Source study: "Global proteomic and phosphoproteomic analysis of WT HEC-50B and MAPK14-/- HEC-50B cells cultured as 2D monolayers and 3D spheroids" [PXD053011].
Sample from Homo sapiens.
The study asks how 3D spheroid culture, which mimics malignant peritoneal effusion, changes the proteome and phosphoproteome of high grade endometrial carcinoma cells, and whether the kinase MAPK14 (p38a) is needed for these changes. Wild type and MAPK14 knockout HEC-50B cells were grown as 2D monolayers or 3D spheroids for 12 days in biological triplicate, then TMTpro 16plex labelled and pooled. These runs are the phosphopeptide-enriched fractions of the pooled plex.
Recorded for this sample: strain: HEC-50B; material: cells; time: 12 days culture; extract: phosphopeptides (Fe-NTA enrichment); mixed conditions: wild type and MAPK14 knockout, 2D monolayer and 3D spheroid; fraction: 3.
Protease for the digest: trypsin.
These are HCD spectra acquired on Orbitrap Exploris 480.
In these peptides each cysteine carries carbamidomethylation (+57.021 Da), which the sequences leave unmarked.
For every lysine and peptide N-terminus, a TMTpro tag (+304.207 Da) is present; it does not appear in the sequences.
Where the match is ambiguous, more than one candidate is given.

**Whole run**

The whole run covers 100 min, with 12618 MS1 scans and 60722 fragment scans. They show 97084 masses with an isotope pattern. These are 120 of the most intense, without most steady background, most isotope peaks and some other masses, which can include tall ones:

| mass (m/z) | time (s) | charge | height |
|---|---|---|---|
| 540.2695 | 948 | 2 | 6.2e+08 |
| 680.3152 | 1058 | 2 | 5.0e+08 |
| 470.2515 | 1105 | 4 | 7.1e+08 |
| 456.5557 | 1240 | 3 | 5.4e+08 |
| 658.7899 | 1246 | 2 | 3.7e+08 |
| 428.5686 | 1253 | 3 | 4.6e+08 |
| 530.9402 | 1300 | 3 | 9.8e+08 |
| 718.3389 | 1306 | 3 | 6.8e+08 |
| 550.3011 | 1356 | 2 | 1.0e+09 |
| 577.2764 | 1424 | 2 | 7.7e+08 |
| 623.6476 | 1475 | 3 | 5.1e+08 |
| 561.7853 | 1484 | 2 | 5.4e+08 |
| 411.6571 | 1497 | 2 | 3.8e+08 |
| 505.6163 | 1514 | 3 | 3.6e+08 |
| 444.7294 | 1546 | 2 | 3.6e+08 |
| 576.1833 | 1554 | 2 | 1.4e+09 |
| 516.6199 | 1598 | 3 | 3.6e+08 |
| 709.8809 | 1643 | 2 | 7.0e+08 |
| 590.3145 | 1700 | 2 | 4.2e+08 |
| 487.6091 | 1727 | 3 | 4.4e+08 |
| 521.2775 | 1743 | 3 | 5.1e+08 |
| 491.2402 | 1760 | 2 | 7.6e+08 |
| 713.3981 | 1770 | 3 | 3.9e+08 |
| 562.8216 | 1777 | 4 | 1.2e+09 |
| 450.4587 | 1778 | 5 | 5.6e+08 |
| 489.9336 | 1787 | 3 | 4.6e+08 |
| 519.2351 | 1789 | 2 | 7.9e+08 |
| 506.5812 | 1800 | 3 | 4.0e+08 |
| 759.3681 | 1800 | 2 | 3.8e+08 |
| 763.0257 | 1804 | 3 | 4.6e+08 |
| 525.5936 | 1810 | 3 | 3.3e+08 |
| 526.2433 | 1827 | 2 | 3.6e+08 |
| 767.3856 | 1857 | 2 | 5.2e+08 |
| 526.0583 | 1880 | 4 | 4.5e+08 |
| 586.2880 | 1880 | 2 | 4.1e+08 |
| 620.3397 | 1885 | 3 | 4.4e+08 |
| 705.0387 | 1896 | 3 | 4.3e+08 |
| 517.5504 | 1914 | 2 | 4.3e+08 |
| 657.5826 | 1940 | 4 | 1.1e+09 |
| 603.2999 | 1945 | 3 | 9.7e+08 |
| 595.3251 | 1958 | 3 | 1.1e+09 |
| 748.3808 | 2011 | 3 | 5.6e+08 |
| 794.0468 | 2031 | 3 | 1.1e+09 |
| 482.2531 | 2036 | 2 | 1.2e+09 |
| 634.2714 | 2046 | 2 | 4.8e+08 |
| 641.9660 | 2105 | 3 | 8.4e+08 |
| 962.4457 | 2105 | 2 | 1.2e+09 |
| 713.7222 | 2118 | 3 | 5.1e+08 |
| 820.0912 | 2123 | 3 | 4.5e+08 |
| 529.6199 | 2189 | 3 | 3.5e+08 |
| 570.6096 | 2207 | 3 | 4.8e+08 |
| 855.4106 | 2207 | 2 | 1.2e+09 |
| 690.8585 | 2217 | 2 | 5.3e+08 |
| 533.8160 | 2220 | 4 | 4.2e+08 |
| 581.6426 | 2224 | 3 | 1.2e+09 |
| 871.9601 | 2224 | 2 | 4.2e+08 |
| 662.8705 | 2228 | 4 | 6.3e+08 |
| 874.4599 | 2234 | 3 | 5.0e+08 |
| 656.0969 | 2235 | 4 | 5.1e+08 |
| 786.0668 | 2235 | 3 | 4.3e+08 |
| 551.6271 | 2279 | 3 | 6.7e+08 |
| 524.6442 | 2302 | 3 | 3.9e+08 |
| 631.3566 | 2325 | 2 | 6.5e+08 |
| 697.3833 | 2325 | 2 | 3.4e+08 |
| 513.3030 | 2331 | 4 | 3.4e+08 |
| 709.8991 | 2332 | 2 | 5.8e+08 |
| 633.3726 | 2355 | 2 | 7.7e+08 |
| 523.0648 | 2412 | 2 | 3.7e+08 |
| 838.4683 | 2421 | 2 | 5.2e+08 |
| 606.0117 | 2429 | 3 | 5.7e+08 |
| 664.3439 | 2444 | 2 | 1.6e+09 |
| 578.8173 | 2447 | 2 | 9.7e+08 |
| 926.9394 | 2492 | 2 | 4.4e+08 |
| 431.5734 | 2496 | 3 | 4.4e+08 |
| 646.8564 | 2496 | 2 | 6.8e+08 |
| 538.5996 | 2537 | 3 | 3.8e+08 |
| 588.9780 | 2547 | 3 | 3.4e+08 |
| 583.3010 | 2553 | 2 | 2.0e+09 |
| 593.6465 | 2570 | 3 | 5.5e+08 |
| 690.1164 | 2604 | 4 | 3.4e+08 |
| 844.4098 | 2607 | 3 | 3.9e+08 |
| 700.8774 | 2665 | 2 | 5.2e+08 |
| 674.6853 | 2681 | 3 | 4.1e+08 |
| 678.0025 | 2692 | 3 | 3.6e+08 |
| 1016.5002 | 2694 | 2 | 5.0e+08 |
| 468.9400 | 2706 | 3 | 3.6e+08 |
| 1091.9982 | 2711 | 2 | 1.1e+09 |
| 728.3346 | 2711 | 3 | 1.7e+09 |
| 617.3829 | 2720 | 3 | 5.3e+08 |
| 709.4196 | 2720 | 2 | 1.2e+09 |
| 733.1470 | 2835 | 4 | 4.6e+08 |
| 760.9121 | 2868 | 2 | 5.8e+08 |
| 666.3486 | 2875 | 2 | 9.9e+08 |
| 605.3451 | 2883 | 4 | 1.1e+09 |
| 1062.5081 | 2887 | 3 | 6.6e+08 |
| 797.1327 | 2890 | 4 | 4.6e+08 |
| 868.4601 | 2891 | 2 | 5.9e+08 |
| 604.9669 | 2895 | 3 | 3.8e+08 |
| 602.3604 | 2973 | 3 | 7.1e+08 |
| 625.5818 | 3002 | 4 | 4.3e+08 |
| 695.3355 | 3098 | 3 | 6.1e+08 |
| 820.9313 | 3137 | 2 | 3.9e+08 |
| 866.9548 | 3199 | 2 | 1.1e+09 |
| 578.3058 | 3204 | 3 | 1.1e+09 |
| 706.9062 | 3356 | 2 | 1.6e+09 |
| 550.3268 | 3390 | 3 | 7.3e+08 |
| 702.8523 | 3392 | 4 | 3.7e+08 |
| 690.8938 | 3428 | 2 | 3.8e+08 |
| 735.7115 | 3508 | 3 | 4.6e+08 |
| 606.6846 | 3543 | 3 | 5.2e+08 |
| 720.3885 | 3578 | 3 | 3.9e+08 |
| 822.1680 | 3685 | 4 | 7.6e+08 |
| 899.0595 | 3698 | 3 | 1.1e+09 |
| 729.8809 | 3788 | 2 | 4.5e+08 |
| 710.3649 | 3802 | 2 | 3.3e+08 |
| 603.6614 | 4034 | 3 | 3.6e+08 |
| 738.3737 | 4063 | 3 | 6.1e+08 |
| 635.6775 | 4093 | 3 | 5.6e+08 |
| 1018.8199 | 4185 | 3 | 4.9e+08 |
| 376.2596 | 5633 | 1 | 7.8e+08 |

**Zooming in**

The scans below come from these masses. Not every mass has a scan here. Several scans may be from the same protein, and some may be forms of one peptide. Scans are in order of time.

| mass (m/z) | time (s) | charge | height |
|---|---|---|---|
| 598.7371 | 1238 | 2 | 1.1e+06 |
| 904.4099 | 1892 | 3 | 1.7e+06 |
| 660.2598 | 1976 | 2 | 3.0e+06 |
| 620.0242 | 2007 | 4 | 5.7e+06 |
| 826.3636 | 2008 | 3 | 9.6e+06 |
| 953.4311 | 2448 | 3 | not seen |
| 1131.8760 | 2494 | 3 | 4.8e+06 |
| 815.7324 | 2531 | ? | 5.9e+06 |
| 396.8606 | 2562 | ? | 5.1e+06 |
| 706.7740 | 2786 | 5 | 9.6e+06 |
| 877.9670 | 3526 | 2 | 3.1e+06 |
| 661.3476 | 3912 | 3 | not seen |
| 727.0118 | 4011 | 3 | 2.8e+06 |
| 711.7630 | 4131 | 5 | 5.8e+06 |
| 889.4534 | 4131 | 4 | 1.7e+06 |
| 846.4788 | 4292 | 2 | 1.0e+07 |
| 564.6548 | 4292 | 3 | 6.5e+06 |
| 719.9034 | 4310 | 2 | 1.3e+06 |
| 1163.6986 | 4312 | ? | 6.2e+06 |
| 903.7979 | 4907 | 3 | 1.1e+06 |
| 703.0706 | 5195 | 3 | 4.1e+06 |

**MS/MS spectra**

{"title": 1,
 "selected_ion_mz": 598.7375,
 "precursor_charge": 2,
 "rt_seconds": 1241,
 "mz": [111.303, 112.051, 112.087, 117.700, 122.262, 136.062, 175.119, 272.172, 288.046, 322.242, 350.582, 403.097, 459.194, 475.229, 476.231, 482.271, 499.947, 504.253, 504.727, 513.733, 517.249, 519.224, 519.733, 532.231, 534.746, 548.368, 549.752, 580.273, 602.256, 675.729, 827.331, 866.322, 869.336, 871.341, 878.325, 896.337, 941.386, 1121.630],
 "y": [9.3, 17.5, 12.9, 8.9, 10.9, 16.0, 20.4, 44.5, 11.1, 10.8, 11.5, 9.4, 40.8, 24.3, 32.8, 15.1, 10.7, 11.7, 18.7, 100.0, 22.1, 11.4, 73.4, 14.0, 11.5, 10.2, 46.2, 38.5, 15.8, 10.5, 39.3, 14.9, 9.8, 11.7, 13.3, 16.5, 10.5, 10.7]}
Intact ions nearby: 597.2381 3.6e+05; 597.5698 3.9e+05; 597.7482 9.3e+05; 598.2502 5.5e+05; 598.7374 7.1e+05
Identified fragments: nothing assigned
Best candidate: no reliable match

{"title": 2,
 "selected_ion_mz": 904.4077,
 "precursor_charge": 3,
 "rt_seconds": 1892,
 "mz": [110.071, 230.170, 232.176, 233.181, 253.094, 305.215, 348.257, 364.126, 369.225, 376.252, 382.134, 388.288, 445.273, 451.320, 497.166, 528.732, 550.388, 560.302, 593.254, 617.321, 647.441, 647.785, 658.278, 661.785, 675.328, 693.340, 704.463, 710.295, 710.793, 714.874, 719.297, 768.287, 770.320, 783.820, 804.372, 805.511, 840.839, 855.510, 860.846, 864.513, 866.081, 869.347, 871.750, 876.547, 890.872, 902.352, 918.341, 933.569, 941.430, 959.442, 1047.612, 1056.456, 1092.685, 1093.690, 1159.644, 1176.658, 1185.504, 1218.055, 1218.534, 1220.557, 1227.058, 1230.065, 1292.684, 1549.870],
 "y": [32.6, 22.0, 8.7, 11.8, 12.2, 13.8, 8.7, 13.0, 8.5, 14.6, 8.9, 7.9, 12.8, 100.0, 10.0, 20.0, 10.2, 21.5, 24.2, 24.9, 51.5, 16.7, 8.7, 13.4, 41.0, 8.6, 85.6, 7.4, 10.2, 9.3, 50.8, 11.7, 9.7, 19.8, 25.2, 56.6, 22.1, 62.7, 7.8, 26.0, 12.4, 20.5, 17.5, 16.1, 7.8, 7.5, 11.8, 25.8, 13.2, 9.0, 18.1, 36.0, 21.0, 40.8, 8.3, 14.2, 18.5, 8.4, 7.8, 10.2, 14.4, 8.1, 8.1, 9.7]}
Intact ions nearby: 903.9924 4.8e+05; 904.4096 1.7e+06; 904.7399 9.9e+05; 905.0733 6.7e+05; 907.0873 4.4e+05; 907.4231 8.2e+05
Identified fragments: y1 +K at 451.32, y2 +V at 550.39, y3 +P at 647.44, y4 +G at 704.46, y5 +T at 805.51, y6 +A at 876.55, y7 +G at 933.57, y8 +N at 1047.61, y9 +E at 1176.66, y11 2+ +HD at 714.87, b1 +A at 376.25, b3 +S(ph)D at 658.28, b5 +DE at 902.35, b10 2+ at 768.29, b13 2+ +ENG at 918.34, b2-H3PO4 at 445.27, b3-H3PO4 at 560.30, b4-H3PO4 at 675.33, b5-H3PO4 at 804.37, b6-H3PO4 at 941.43, b7-H3PO4 at 1056.46, b7-H3PO4 2+ at 528.73, b8-H3PO4 at 1185.50, b8-H3PO4 2+ at 593.25, b9-H3PO4 2+ at 661.79, b10-H3PO4 2+ at 719.30, b11-H3PO4 2+ at 783.82, b12-H3PO4 2+ at 840.84, b13-H3PO4 2+ at 869.35, a1 at 348.26, precursor-H3PO4 3+ at 871.75, internal-HD at 253.09, internal-DEH-H2O at 364.13, internal-DEH at 382.13, internal-DDEH at 497.17, Imm-H at 110.07, whole tag at 305.22
Best candidate: AS(ph)DDEHDEHDENGATGPVK
Estimated confidence: 0.99
From: Lupus La protein (SSB, P05455)

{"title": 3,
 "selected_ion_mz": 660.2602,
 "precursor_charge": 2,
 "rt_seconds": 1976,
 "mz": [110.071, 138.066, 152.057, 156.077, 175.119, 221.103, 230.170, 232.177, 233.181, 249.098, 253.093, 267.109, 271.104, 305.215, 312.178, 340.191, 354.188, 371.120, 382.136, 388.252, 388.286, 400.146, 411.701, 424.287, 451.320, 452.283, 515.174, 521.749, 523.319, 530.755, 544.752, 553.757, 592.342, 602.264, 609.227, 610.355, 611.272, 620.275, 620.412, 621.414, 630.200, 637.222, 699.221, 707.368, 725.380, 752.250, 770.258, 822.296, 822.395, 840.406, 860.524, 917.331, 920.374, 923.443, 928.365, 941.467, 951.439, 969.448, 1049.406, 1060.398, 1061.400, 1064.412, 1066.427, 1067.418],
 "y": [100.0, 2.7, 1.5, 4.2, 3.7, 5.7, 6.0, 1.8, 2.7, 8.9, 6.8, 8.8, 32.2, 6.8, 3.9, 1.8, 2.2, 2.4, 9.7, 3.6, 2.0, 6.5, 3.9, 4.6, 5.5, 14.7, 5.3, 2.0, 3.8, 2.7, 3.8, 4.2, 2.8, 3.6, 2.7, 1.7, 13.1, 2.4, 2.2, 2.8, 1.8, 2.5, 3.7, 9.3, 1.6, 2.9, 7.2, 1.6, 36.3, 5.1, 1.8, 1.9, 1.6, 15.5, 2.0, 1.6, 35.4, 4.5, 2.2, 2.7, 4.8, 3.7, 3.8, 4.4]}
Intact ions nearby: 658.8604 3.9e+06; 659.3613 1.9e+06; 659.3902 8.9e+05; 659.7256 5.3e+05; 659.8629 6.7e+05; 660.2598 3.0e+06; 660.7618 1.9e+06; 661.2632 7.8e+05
Identified fragments: y2 +HD at 271.10, y3 +E at 400.15, y4 +D at 515.17, y5 +D at 630.20, b1 +F at 452.28, b2 +A at 523.32, b5 +S(ph)DD at 920.37, b6 +E at 1049.41, y2-H2O at 253.09, y3-H2O at 382.14, y6-H3PO4 at 699.22, y7-H3PO4 at 770.26, b3-H3PO4 at 592.34, b4-H3PO4 at 707.37, b5-H3PO4 at 822.40, b6-H3PO4 at 951.44, b7-H3PO4 2+ at 544.75, a1 at 424.29, precursor-H3PO4 2+ at 611.27, internal-EH-H2O at 249.10, internal-EH at 267.11, Imm-H at 110.07, whole tag at 305.22
Best candidate: FAS(ph)DDEHD
Estimated confidence: 0.99
From: Lupus La protein (SSB, P05455)

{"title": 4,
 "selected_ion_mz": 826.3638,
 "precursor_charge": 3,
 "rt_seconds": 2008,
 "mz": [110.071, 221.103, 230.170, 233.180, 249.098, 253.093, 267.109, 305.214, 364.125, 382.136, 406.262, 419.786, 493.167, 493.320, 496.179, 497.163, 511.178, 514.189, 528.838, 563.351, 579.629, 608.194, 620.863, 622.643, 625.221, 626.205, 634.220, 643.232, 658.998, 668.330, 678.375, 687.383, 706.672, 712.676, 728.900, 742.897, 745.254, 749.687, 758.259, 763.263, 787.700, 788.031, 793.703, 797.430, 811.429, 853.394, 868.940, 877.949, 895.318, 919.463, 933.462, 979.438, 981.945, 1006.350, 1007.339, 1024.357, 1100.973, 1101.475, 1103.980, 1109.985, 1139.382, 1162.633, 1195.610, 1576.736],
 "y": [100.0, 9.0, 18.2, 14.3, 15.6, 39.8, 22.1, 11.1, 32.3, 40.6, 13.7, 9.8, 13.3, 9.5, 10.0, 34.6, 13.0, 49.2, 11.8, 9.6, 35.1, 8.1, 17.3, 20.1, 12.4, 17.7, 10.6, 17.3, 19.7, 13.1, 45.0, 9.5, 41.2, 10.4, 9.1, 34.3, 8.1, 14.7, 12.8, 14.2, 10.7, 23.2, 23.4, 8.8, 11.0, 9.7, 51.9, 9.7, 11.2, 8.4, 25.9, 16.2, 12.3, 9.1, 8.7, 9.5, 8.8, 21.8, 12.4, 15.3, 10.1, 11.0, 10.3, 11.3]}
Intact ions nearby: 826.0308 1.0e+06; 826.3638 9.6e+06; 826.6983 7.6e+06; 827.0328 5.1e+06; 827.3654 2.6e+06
Identified fragments: y4 at 514.19, y5 +E at 643.23, y6 +D at 758.26, y7 +H at 895.32, y8 +E at 1024.36, y9 +D at 1139.38, b1 +T at 406.26, b2 2+ +K at 419.79, b3 2+ +F at 493.32, b4 2+ +A at 528.84, y4-H2O at 496.18, y4-NH3 at 497.16, y5-H2O at 625.22, y5-NH3 at 626.21, y8-H2O at 1006.35, y8-NH3 at 1007.34, b5-H3PO4 2+ at 563.35, b6-H3PO4 2+ at 620.86, b7-H3PO4 2+ at 678.38, b8-H3PO4 2+ at 742.90, b9-H3PO4 2+ at 811.43, b10-H3PO4 2+ at 868.94, b11-H3PO4 2+ at 933.46, precursor-H3PO4 3+ at 793.70, internal-EH-H2O at 249.10, internal-HD at 253.09, internal-EH at 267.11, internal-DEH-H2O at 364.13, internal-DEH at 382.14, internal-EHDE at 511.18, Imm-H at 110.07, whole tag at 305.21
Best candidate: TKFAS(ph)DDEHDEHDEN
Estimated confidence: 0.99
From: Lupus La protein (SSB, P05455)

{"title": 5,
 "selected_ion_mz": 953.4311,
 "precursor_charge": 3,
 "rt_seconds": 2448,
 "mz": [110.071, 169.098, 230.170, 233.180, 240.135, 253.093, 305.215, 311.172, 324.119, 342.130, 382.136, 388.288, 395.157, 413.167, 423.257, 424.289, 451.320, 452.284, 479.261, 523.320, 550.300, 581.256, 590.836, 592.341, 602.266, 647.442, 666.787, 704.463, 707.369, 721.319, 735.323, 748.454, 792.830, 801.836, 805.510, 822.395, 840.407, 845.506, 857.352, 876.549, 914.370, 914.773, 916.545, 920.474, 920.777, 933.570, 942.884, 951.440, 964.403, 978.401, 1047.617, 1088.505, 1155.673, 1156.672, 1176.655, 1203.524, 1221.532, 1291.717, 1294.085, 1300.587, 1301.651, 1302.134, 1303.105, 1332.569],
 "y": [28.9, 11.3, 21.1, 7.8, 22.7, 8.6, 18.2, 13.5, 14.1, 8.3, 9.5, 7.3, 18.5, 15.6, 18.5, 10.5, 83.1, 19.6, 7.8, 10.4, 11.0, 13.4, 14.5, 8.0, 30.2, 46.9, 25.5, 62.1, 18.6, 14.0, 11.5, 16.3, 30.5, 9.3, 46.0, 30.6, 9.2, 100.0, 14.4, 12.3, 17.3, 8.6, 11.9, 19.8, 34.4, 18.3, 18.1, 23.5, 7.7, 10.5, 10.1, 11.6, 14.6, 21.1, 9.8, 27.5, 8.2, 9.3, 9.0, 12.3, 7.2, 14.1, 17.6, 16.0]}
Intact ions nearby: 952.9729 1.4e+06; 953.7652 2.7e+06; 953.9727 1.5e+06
Relative to scan 2, this peptide measures about 147.07 Da heavier. Shared peaks include scan 2's y1, y3, y4, y5, y6, y7, y8 and y9. Shifted by that mass: scan 2's b1 to 523.32 (b2 here).
Identified fragments: y1 +K at 451.32, y3 +PV at 647.44, y4 +G at 704.46, y5 +T at 805.51, y6 +A at 876.55, y7 +G at 933.57, y8 +N at 1047.62, y9 +E at 1176.66, b1 +F at 452.28, b2 +A at 523.32, y7-NH3 at 916.55, b3-H3PO4 at 592.34, b4-H3PO4 at 707.37, b5-H3PO4 at 822.40, b6-H3PO4 at 951.44, b7-H3PO4 at 1088.51, b8-H3PO4 at 1203.52, b8-H3PO4 2+ at 602.27, b9-H3PO4 at 1332.57, b9-H3PO4 2+ at 666.79, b10-H3PO4 2+ at 735.32, b11-H3PO4 2+ at 792.83, b12-H3PO4 2+ at 857.35, b13-H3PO4 2+ at 914.37, b14-H3PO4 2+ at 942.88, b15-H3PO4 2+ at 978.40, a1 at 424.29, precursor-H3PO4 3+ at 920.78, internal-HD at 253.09, internal-DEH at 382.14, Imm-H at 110.07, whole tag at 305.22
Best candidate: FAS(ph)DDEHDEHDENGATGPVK
Estimated confidence: 0.99
From: Lupus La protein (SSB, P05455)

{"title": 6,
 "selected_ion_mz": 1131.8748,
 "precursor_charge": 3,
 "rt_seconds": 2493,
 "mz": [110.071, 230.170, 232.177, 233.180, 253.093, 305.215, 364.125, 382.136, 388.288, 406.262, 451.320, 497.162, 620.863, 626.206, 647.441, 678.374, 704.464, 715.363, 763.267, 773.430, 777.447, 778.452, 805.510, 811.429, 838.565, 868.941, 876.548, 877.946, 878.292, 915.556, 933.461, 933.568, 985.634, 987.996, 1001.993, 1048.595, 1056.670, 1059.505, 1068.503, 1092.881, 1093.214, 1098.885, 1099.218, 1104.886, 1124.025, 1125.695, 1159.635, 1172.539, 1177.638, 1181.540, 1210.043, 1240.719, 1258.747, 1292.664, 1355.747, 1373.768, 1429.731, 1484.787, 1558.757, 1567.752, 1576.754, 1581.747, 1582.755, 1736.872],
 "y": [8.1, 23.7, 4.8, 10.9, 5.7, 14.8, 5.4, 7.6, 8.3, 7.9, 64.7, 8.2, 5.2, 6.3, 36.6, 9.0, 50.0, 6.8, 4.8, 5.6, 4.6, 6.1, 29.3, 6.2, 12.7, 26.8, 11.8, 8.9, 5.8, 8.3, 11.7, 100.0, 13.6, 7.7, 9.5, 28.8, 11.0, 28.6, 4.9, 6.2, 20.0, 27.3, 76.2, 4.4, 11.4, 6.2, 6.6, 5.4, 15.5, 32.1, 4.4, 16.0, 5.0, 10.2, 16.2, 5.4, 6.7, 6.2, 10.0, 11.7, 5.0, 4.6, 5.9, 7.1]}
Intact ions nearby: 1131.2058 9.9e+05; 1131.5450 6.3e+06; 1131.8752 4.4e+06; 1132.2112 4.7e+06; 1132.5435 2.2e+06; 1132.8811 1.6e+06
Identified fragments: y1 +K at 451.32, y3 +PV at 647.44, y4 +G at 704.46, y5 +T at 805.51, y6 +A at 876.55, y7 +G at 933.57, b1 +T at 406.26, b2 +K at 838.57, b3 +F at 985.63, b4 +A at 1056.67, b8 at 1582.76, y7-H2O at 915.56, y9-NH3 at 1159.64, b5-H3PO4 at 1125.70, b6-H3PO4 at 1240.72, b6-H3PO4 2+ at 620.86, b7-H3PO4 at 1355.75, b7-H3PO4 2+ at 678.37, b8-H3PO4 at 1484.79, b9-H3PO4 2+ at 811.43, b10-H3PO4 at 1736.87, b10-H3PO4 2+ at 868.94, b11-H3PO4 2+ at 933.46, b12-H3PO4 2+ at 1001.99, b13-H3PO4 2+ at 1059.51, b14-H3PO4 2+ at 1124.03, internal-HD at 253.09, internal-DEH-H2O at 364.13, internal-DEH at 382.14, internal-DDEH at 497.16, Imm-H at 110.07, whole tag at 305.22
Best candidate: TKFAS(ph)DDEHDEHDENGATGPVK via the M+2 peak
Estimated confidence: 0.90
From: Lupus La protein (SSB, P05455)

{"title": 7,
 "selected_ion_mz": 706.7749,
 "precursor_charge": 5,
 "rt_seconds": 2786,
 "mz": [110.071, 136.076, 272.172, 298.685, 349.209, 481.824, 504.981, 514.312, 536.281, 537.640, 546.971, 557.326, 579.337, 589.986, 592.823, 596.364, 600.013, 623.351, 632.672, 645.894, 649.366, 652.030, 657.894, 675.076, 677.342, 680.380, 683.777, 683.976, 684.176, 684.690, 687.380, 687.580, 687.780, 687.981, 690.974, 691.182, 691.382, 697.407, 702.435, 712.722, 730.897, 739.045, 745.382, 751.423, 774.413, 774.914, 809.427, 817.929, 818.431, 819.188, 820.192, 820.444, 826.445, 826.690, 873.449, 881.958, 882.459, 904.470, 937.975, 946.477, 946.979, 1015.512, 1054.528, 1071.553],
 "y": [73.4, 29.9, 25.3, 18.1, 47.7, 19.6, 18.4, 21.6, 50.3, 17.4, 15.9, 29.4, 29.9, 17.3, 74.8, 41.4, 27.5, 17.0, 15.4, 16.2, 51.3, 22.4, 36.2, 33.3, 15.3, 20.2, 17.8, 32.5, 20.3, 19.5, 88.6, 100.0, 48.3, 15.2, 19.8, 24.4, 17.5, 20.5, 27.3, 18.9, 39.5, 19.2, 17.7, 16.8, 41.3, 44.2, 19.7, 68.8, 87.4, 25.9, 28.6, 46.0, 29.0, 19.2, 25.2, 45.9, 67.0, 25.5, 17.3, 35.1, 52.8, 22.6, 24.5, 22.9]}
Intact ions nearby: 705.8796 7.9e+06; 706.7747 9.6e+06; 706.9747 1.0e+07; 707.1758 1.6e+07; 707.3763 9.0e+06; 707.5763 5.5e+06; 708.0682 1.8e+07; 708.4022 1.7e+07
Identified fragments: y2 +PR at 272.17, y5 +PAR at 596.36, y5 2+ at 298.69, y6 +T at 697.41, y6 2+ at 349.21, y10 at 1071.55, y10 2+ at 536.28, y11 2+ +L at 592.82, y12 2+ +I at 649.37, y13 2+ +Y at 730.90, y14 2+ +S at 774.41, y15 2+ +S at 817.93, y16 2+ +Q at 881.96, y17 2+ +E at 946.48, b7 2+ at 751.42, b8 3+ +H at 546.97, b9 3+ +E at 589.99, b10 3+ +Q at 632.67, b15 3+ at 820.44, y5-NH3 at 579.34, y6-NH3 at 680.38, y7-NH3 at 809.43, y10-NH3 at 1054.53, y16-NH3 2+ at 873.45, y17-NH3 2+ at 937.98, b3-H3PO4 2+ at 481.82, b6-H3PO4 2+ at 645.89, b7-H3PO4 2+ at 702.44, Imm-H at 110.07, Imm-Y at 136.08, y14 2+ M+1 at 774.91, y15 2+ M+1 at 818.43, y16 2+ M+1 at 882.46, y17 2+ M+1 at 946.98
Best candidate: RKS(ph)QEALHEQSSYILSSAETPARPR
Estimated confidence: 0.99
From: Ubiquitin carboxyl-terminal hydrolase 40 (USP40, Q9NVE5)

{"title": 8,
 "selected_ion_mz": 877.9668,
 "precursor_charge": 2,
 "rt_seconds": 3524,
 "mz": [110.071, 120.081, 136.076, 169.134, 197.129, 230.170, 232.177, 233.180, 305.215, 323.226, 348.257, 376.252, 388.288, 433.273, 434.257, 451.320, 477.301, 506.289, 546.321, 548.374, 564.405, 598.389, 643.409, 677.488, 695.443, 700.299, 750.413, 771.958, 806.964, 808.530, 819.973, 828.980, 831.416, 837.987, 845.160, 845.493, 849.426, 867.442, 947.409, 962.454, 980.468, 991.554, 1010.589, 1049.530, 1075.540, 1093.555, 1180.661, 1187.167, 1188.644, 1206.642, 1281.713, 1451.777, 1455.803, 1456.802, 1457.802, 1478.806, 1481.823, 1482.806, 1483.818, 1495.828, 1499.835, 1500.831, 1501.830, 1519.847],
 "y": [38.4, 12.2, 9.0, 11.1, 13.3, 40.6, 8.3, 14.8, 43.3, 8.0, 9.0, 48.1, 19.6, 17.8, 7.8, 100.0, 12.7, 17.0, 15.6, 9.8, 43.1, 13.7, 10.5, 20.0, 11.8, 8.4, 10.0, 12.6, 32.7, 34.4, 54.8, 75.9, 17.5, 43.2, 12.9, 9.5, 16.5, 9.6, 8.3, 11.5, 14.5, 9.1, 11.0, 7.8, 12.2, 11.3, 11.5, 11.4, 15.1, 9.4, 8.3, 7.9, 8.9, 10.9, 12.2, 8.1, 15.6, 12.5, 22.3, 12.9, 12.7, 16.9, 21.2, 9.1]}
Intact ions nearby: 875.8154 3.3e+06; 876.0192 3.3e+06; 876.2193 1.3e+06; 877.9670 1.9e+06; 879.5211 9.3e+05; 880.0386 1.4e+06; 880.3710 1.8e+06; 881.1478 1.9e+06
Identified fragments: y1 +K at 451.32, y2 +L at 564.41, y3 +L at 677.49, y4 +M at 808.53, y6 +SD at 1010.59, b1 +A at 376.25, b2 +T at 477.30, b6 at 947.41, y8-H3PO4 at 1180.66, y9-H3PO4 at 1281.71, b3-H3PO4 at 546.32, b6-H3PO4 at 849.43, b7-H3PO4 at 980.47, b8-H3PO4 at 1093.56, b9-H3PO4 at 1206.64, a1 at 348.26, precursor-H3PO4 2+ at 828.98, whole tag at 305.22
Best candidate: ATS(ph)TSDMLLK
Estimated confidence: 0.75
Also possible: ATST(ph)SDMLLK (0.20)
From: Pre-mRNA-splicing factor RBM22 (RBM22, Q9NW64)

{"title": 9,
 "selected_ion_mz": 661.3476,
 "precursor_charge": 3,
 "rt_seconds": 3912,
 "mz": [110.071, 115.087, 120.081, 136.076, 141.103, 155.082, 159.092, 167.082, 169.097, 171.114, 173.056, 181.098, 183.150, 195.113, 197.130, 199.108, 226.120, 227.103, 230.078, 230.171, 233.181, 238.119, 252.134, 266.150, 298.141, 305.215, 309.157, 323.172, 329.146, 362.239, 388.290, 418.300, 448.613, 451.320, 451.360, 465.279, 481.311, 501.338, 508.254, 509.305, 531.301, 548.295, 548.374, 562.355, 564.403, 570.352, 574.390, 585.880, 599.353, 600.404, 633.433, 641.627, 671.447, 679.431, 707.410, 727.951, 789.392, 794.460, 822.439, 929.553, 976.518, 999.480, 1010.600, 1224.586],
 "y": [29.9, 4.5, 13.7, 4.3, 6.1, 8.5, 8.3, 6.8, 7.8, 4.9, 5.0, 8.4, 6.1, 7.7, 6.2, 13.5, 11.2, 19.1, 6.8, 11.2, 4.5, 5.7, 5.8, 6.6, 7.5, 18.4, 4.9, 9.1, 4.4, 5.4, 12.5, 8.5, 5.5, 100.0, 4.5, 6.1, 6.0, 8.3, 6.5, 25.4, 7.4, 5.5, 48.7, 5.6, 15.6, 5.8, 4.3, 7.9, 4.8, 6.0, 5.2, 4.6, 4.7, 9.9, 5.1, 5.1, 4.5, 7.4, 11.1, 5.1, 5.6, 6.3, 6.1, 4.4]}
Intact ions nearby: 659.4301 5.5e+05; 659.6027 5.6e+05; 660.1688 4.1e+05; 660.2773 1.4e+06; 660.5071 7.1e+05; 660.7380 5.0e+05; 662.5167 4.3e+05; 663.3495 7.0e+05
Identified fragments: y1 +K at 451.32, y2 +I at 564.40, y3 +D at 679.43, y4 +D at 794.46, b1 +G at 362.24, b2 +F at 509.31, b4 +PT at 707.41, b5 +D at 822.44, b7-H3PO4 at 976.52, a2 at 481.31, Imm-F at 120.08, whole tag at 305.22
Best candidate: GFPTDAT(ph)LDDIK via the M+1 peak
Estimated confidence: 0.95
From: Lupus La protein (SSB, P05455)

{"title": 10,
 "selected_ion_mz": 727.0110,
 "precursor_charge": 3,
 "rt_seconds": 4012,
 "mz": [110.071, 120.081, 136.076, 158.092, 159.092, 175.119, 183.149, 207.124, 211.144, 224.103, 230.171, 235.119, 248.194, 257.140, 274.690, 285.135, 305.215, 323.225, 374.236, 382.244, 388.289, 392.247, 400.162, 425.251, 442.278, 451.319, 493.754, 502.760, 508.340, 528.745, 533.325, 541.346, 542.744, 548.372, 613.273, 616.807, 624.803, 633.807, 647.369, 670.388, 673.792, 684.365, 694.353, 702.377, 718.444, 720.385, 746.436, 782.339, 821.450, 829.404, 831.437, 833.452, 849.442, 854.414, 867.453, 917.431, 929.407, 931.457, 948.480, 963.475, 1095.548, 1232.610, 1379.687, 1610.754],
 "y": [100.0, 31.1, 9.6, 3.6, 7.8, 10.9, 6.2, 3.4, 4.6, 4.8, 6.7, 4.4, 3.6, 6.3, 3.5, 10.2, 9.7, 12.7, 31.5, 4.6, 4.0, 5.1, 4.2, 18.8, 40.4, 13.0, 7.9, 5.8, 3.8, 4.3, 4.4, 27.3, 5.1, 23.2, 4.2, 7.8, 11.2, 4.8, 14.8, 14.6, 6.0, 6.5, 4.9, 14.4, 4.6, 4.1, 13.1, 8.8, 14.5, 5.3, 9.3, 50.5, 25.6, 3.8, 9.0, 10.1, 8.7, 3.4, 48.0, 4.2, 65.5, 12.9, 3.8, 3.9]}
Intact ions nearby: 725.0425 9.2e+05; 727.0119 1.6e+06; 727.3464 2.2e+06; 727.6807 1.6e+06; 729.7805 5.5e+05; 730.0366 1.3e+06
Identified fragments: y1 +R at 175.12, y4 +PLG at 442.28, y5 +V at 541.35, y6 +E at 670.39, y7 +Y at 833.45, y8 +D at 948.48, y9 +F at 1095.55, y10 +H at 1232.61, y10 2+ at 616.81, y11 +F at 1379.69, y14 +SGS at 1610.75, y15 2+ +P at 854.41, b7 2+ at 542.74, b9 2+ +FD at 673.79, y1-NH3 at 158.09, y4-NH3 at 425.25, y8-NH3 at 931.46, b5-H3PO4 at 702.38, b5-H2O at 782.34, b6-H3PO4 at 849.44, b6-H2O at 929.41, b7-H3PO4 2+ at 493.75, b9-H3PO4 2+ at 624.80, precursor-H3PO4 3+ at 694.35, internal-PL-CO at 183.15, internal-PL at 211.14, internal-FH-CO at 257.14, internal-FH at 285.14, internal-HFD at 400.16, internal-PSGSFH at 613.27, Imm-H at 110.07, Imm-F at 120.08, Imm-Y at 136.08, whole tag at 305.22
Best candidate: S(ph)PSGSFHFDYEVPLGR
Estimated confidence: 0.70
Also possible: SPS(ph)GSFHFDYEVPLGR (0.30)
From: Rho GTPase-activating protein 6 (ARHGAP6, O43182)

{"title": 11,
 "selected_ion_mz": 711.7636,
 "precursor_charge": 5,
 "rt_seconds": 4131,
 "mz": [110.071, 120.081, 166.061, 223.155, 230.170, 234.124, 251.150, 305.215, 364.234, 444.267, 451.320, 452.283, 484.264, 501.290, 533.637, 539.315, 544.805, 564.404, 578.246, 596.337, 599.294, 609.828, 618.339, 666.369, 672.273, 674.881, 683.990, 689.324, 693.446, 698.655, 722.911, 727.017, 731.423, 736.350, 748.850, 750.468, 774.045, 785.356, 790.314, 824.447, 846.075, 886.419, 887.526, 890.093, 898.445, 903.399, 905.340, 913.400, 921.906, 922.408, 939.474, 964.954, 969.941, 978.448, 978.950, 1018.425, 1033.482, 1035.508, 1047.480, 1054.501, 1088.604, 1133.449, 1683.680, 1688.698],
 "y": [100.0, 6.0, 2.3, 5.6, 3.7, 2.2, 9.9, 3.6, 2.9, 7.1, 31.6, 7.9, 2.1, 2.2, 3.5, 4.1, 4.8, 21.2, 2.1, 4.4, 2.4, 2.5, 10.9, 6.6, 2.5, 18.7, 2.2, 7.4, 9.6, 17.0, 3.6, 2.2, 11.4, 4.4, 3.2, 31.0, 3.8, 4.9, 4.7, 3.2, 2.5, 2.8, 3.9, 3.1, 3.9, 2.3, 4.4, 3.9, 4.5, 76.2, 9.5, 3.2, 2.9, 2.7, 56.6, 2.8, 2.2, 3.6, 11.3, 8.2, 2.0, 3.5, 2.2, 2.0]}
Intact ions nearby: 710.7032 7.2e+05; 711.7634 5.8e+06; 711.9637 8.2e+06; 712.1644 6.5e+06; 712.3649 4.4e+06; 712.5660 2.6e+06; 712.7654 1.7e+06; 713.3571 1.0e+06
Identified fragments: y1 +K at 451.32, y2 +I at 564.40, y3 +E at 693.45, y4 +G at 750.47, y5 +H at 887.53, y5 2+ at 444.27, y6 2+ +N at 501.29, y7 +S at 1088.60, y7 2+ at 544.81, y8 2+ +F at 618.34, y9 2+ +L at 674.88, y10 2+ +I at 731.42, y11 3+ +H at 533.64, b1 +F at 452.28, b2 +S at 539.32, b3 +G at 596.34, b5 +DL at 824.45, b6 +D at 939.47, b7 +D at 1054.50, b13 2+ at 922.41, b14 2+ +L at 978.95, b15 2+ +H at 1047.48, b15 3+ at 698.66, b16 3+ +I at 736.35, b17 3+ +L at 774.05, b20 3+ +FSN at 890.09, y8-NH3 2+ at 609.83, y9-NH3 2+ at 666.37, y10-NH3 2+ at 722.91, b13-H2O 2+ at 913.40, b14-H2O 2+ at 969.94, internal-LH-CO at 223.16, internal-LH at 251.15, internal-LHI at 364.23, Imm-H at 110.07, Imm-F at 120.08, whole tag at 305.22
Best candidate: FSGDLDDQTCREDLHILFSNHGEIK
Estimated confidence: 0.99
From: Lupus La protein (SSB, P05455)

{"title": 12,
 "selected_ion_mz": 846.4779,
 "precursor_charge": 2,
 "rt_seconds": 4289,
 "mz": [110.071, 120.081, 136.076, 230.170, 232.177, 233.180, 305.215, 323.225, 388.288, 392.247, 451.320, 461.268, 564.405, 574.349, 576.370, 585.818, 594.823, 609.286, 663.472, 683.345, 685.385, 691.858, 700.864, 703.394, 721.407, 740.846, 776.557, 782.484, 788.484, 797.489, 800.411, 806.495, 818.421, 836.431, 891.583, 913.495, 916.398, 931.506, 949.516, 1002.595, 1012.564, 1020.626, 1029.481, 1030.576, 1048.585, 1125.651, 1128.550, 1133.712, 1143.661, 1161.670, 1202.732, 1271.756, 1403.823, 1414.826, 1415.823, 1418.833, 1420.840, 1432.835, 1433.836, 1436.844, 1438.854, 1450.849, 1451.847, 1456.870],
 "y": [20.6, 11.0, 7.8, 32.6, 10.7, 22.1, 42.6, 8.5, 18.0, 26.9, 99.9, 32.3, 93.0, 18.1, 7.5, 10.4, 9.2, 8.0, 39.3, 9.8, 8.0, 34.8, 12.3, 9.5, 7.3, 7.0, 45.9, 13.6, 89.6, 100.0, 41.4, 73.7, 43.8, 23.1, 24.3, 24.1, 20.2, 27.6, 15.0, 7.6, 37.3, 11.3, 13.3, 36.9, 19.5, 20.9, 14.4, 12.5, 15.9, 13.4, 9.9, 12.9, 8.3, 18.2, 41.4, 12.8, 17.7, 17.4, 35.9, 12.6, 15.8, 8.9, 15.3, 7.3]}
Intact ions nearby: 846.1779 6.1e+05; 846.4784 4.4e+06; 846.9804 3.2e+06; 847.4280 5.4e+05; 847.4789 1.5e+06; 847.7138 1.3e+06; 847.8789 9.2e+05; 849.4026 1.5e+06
Identified fragments: y1 +K at 451.32, y2 +L at 564.41, y3 +V at 663.47, y4 +L at 776.56, y5 +D at 891.58, y6 +E at 1020.63, y7 +L at 1133.71, b1 +S at 392.25, b5 at 916.40, b6 +L at 1029.48, b7 +V at 1128.55, y8-H3PO4 at 1202.73, b2-H3PO4 at 461.27, b3-H3PO4 at 574.35, b4-H3PO4 at 703.39, b5-H3PO4 at 818.42, b6-H3PO4 at 931.51, b7-H3PO4 at 1030.58, b8-H3PO4 at 1143.66, precursor-H3PO4 2+ at 797.49, whole tag at 305.22
Best candidate: SS(ph)LEDLVLK
Estimated confidence: 0.99
From: Superkiller complex protein 2 (SKIC2, Q15477)

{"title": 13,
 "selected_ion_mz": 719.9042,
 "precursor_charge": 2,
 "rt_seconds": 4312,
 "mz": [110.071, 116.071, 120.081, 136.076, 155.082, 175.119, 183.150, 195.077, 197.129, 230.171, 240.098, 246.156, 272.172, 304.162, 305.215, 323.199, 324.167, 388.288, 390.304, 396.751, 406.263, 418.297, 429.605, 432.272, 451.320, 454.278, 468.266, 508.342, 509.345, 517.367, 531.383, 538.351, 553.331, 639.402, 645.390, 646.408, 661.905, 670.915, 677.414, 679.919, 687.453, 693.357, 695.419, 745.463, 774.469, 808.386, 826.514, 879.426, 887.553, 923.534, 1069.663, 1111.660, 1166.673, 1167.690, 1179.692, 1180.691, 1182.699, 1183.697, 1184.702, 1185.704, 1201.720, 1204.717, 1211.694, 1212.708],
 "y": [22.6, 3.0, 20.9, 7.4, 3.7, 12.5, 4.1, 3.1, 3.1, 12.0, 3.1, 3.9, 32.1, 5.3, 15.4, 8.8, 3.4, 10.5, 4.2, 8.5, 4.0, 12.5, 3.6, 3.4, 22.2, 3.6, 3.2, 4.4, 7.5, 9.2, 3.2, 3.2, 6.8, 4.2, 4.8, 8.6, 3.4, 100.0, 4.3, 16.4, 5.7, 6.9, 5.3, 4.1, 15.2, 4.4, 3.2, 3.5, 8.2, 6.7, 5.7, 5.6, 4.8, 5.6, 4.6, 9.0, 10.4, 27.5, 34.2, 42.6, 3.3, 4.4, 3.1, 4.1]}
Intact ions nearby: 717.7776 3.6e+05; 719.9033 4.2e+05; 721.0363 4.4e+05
Identified fragments: y1 +R at 175.12, y2 +P at 272.17, b1 +L at 418.30, b2 +V at 517.37, b3 +E at 646.41, b4 +Q at 774.47, b5 +L at 887.55, y4-H3PO4 at 454.28, y5-H2O 2+ at 324.17, y6-H3PO4 at 695.42, y8-H3PO4 at 923.53, b7-H3PO4 at 1069.66, a1 at 390.30, precursor-H3PO4 2+ at 670.92, whole tag at 305.22
Best candidate: LVEQLLS(ph)PR
Estimated confidence: 0.99
From: Isoform 2 of Septin-5 (SEPTIN5, Q99719-2)

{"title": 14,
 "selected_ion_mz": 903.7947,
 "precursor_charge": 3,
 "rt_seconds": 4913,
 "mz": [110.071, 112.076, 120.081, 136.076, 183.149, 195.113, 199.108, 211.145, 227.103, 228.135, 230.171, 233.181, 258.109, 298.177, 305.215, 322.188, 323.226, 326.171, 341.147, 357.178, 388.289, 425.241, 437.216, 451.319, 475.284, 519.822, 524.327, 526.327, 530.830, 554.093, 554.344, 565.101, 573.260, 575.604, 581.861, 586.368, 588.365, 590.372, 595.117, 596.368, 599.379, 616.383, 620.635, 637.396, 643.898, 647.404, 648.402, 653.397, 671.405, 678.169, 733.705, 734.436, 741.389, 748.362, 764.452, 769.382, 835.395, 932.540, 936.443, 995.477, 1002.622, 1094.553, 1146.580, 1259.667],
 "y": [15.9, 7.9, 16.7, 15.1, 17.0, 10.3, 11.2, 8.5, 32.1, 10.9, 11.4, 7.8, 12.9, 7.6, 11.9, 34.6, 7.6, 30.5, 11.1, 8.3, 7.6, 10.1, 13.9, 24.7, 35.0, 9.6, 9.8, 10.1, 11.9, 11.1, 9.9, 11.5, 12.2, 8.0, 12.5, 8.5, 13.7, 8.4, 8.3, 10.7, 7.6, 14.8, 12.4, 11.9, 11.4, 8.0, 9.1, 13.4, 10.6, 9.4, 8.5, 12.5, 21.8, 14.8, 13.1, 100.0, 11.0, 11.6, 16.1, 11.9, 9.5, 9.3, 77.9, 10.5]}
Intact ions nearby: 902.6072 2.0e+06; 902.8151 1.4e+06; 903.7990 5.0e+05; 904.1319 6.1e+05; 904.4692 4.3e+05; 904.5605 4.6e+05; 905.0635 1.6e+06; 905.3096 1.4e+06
Identified fragments: y2 +FR at 322.19, y3 +D at 437.22, y6 +PVD at 748.36, y7 +S at 835.40, y8 +T at 936.44, y10 +PL at 1146.58, y11 +L at 1259.67, b2 +ST(ph) at 573.26, b4 +PV at 769.38, b6 +PE at 995.48, b7 +V at 1094.55, b2-H3PO4 at 475.28, b4-H3PO4 at 671.41, a4 at 741.39, internal-VPE at 326.17, internal-VQE at 357.18, internal-VPEV at 425.24, Imm-F at 120.08, whole tag at 305.22
Best candidate: ST(ph)PVPEVVQELPLTSPVDDFR
Estimated confidence: 0.80
Also possible: S(ph)TPVPEVVQELPLTSPVDDFR (0.20)
From: Occludin (OCLN, Q16625)

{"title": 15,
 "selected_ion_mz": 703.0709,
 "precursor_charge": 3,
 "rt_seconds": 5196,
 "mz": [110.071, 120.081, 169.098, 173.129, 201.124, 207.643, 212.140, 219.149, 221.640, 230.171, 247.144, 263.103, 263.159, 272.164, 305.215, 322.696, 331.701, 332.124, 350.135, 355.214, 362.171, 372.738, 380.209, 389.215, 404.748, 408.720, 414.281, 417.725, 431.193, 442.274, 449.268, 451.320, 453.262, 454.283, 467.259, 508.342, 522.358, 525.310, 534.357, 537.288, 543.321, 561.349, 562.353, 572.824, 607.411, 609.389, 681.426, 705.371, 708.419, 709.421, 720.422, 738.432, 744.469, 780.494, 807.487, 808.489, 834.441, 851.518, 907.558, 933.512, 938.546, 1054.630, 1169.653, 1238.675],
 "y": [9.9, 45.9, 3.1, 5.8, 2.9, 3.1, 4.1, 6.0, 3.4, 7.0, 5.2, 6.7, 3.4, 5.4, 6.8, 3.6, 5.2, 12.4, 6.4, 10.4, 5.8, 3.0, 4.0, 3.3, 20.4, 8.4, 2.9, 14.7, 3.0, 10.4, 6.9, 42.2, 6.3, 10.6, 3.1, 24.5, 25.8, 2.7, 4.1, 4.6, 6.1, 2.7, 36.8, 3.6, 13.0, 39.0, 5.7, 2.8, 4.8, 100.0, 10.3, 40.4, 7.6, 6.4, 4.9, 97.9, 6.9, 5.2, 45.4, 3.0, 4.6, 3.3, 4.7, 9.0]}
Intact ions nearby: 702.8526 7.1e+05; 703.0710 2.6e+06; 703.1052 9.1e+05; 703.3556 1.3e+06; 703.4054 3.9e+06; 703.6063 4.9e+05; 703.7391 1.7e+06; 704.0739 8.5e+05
Identified fragments: y1 +K at 451.32, y2 +A at 522.36, y3 +S at 609.39, y4 +E at 738.43, y5 +I at 851.52, y6 +S at 938.55, b2 +GS at 449.27, b3 +I at 562.35, b4 +F at 709.42, b5 +V at 808.49, b6 +V at 907.56, b7 +F at 1054.63, b8 +D at 1169.65, y4-H2O at 720.42, b9-H2O at 1238.68, a3 at 534.36, a4 at 681.43, a5 at 780.49, internal-SI-CO at 173.13, internal-SI at 201.12, internal-FV-CO at 219.15, internal-FV at 247.14, internal-FD at 263.10, internal-FDS-H2O at 332.12, internal-FDS at 350.14, internal-VFD at 362.17, Imm-F at 120.08, whole tag at 305.22
Best candidate: GSIFVVFDSIESAK
Estimated confidence: 0.99
From: Lupus La protein (SSB, P05455)

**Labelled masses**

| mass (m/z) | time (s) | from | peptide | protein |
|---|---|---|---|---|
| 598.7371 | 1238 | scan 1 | unknown | - |
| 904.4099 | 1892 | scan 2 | AS(ph)DDEHDEHDENGATGPVK | SSB |
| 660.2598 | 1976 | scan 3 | FAS(ph)DDEHD | SSB |
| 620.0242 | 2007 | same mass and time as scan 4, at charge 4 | TKFAS(ph)DDEHDEHDEN | SSB |
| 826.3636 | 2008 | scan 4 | TKFAS(ph)DDEHDEHDEN | SSB |
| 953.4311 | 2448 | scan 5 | FAS(ph)DDEHDEHDENGATGPVK | SSB |
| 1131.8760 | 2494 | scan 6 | TKFAS(ph)DDEHDEHDENGATGPVK via the M+2 peak | SSB |
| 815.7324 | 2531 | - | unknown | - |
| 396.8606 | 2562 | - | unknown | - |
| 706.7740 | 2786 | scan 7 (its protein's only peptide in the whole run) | RKS(ph)QEALHEQSSYILSSAETPARPR | USP40 (rests on one peptide) |
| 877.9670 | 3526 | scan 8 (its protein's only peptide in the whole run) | ATS(ph)TSDMLLK (site uncertain) | RBM22 (rests on one peptide) |
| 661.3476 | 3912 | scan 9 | GFPTDAT(ph)LDDIK via the M+1 peak | SSB |
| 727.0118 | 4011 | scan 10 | S(ph)PSGSFHFDYEVPLGR (site uncertain) | ARHGAP6 |
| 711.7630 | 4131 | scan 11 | FSGDLDDQTCREDLHILFSNHGEIK | SSB |
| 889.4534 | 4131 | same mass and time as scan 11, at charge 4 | FSGDLDDQTCREDLHILFSNHGEIK | SSB |
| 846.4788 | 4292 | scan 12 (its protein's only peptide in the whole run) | SS(ph)LEDLVLK | SKIC2 (rests on one peptide) |
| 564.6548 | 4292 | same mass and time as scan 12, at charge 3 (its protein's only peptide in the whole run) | SS(ph)LEDLVLK | SKIC2 (rests on one peptide) |
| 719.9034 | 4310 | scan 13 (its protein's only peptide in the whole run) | LVEQLLS(ph)PR | SEPTIN5 (rests on one peptide) |
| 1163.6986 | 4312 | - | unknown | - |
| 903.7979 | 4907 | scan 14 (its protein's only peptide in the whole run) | ST(ph)PVPEVVQELPLTSPVDDFR (site uncertain) | OCLN (rests on one peptide) |
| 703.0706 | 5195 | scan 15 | GSIFVVFDSIESAK | SSB |

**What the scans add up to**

- Scans 2, 3, 4, 5, 6, 9, 11 and 15: 8 peptides of Lupus La protein (SSB, P05455). These scans cover residues 117-128, 152-165, 236-260 and 362-383 of its 408 residues.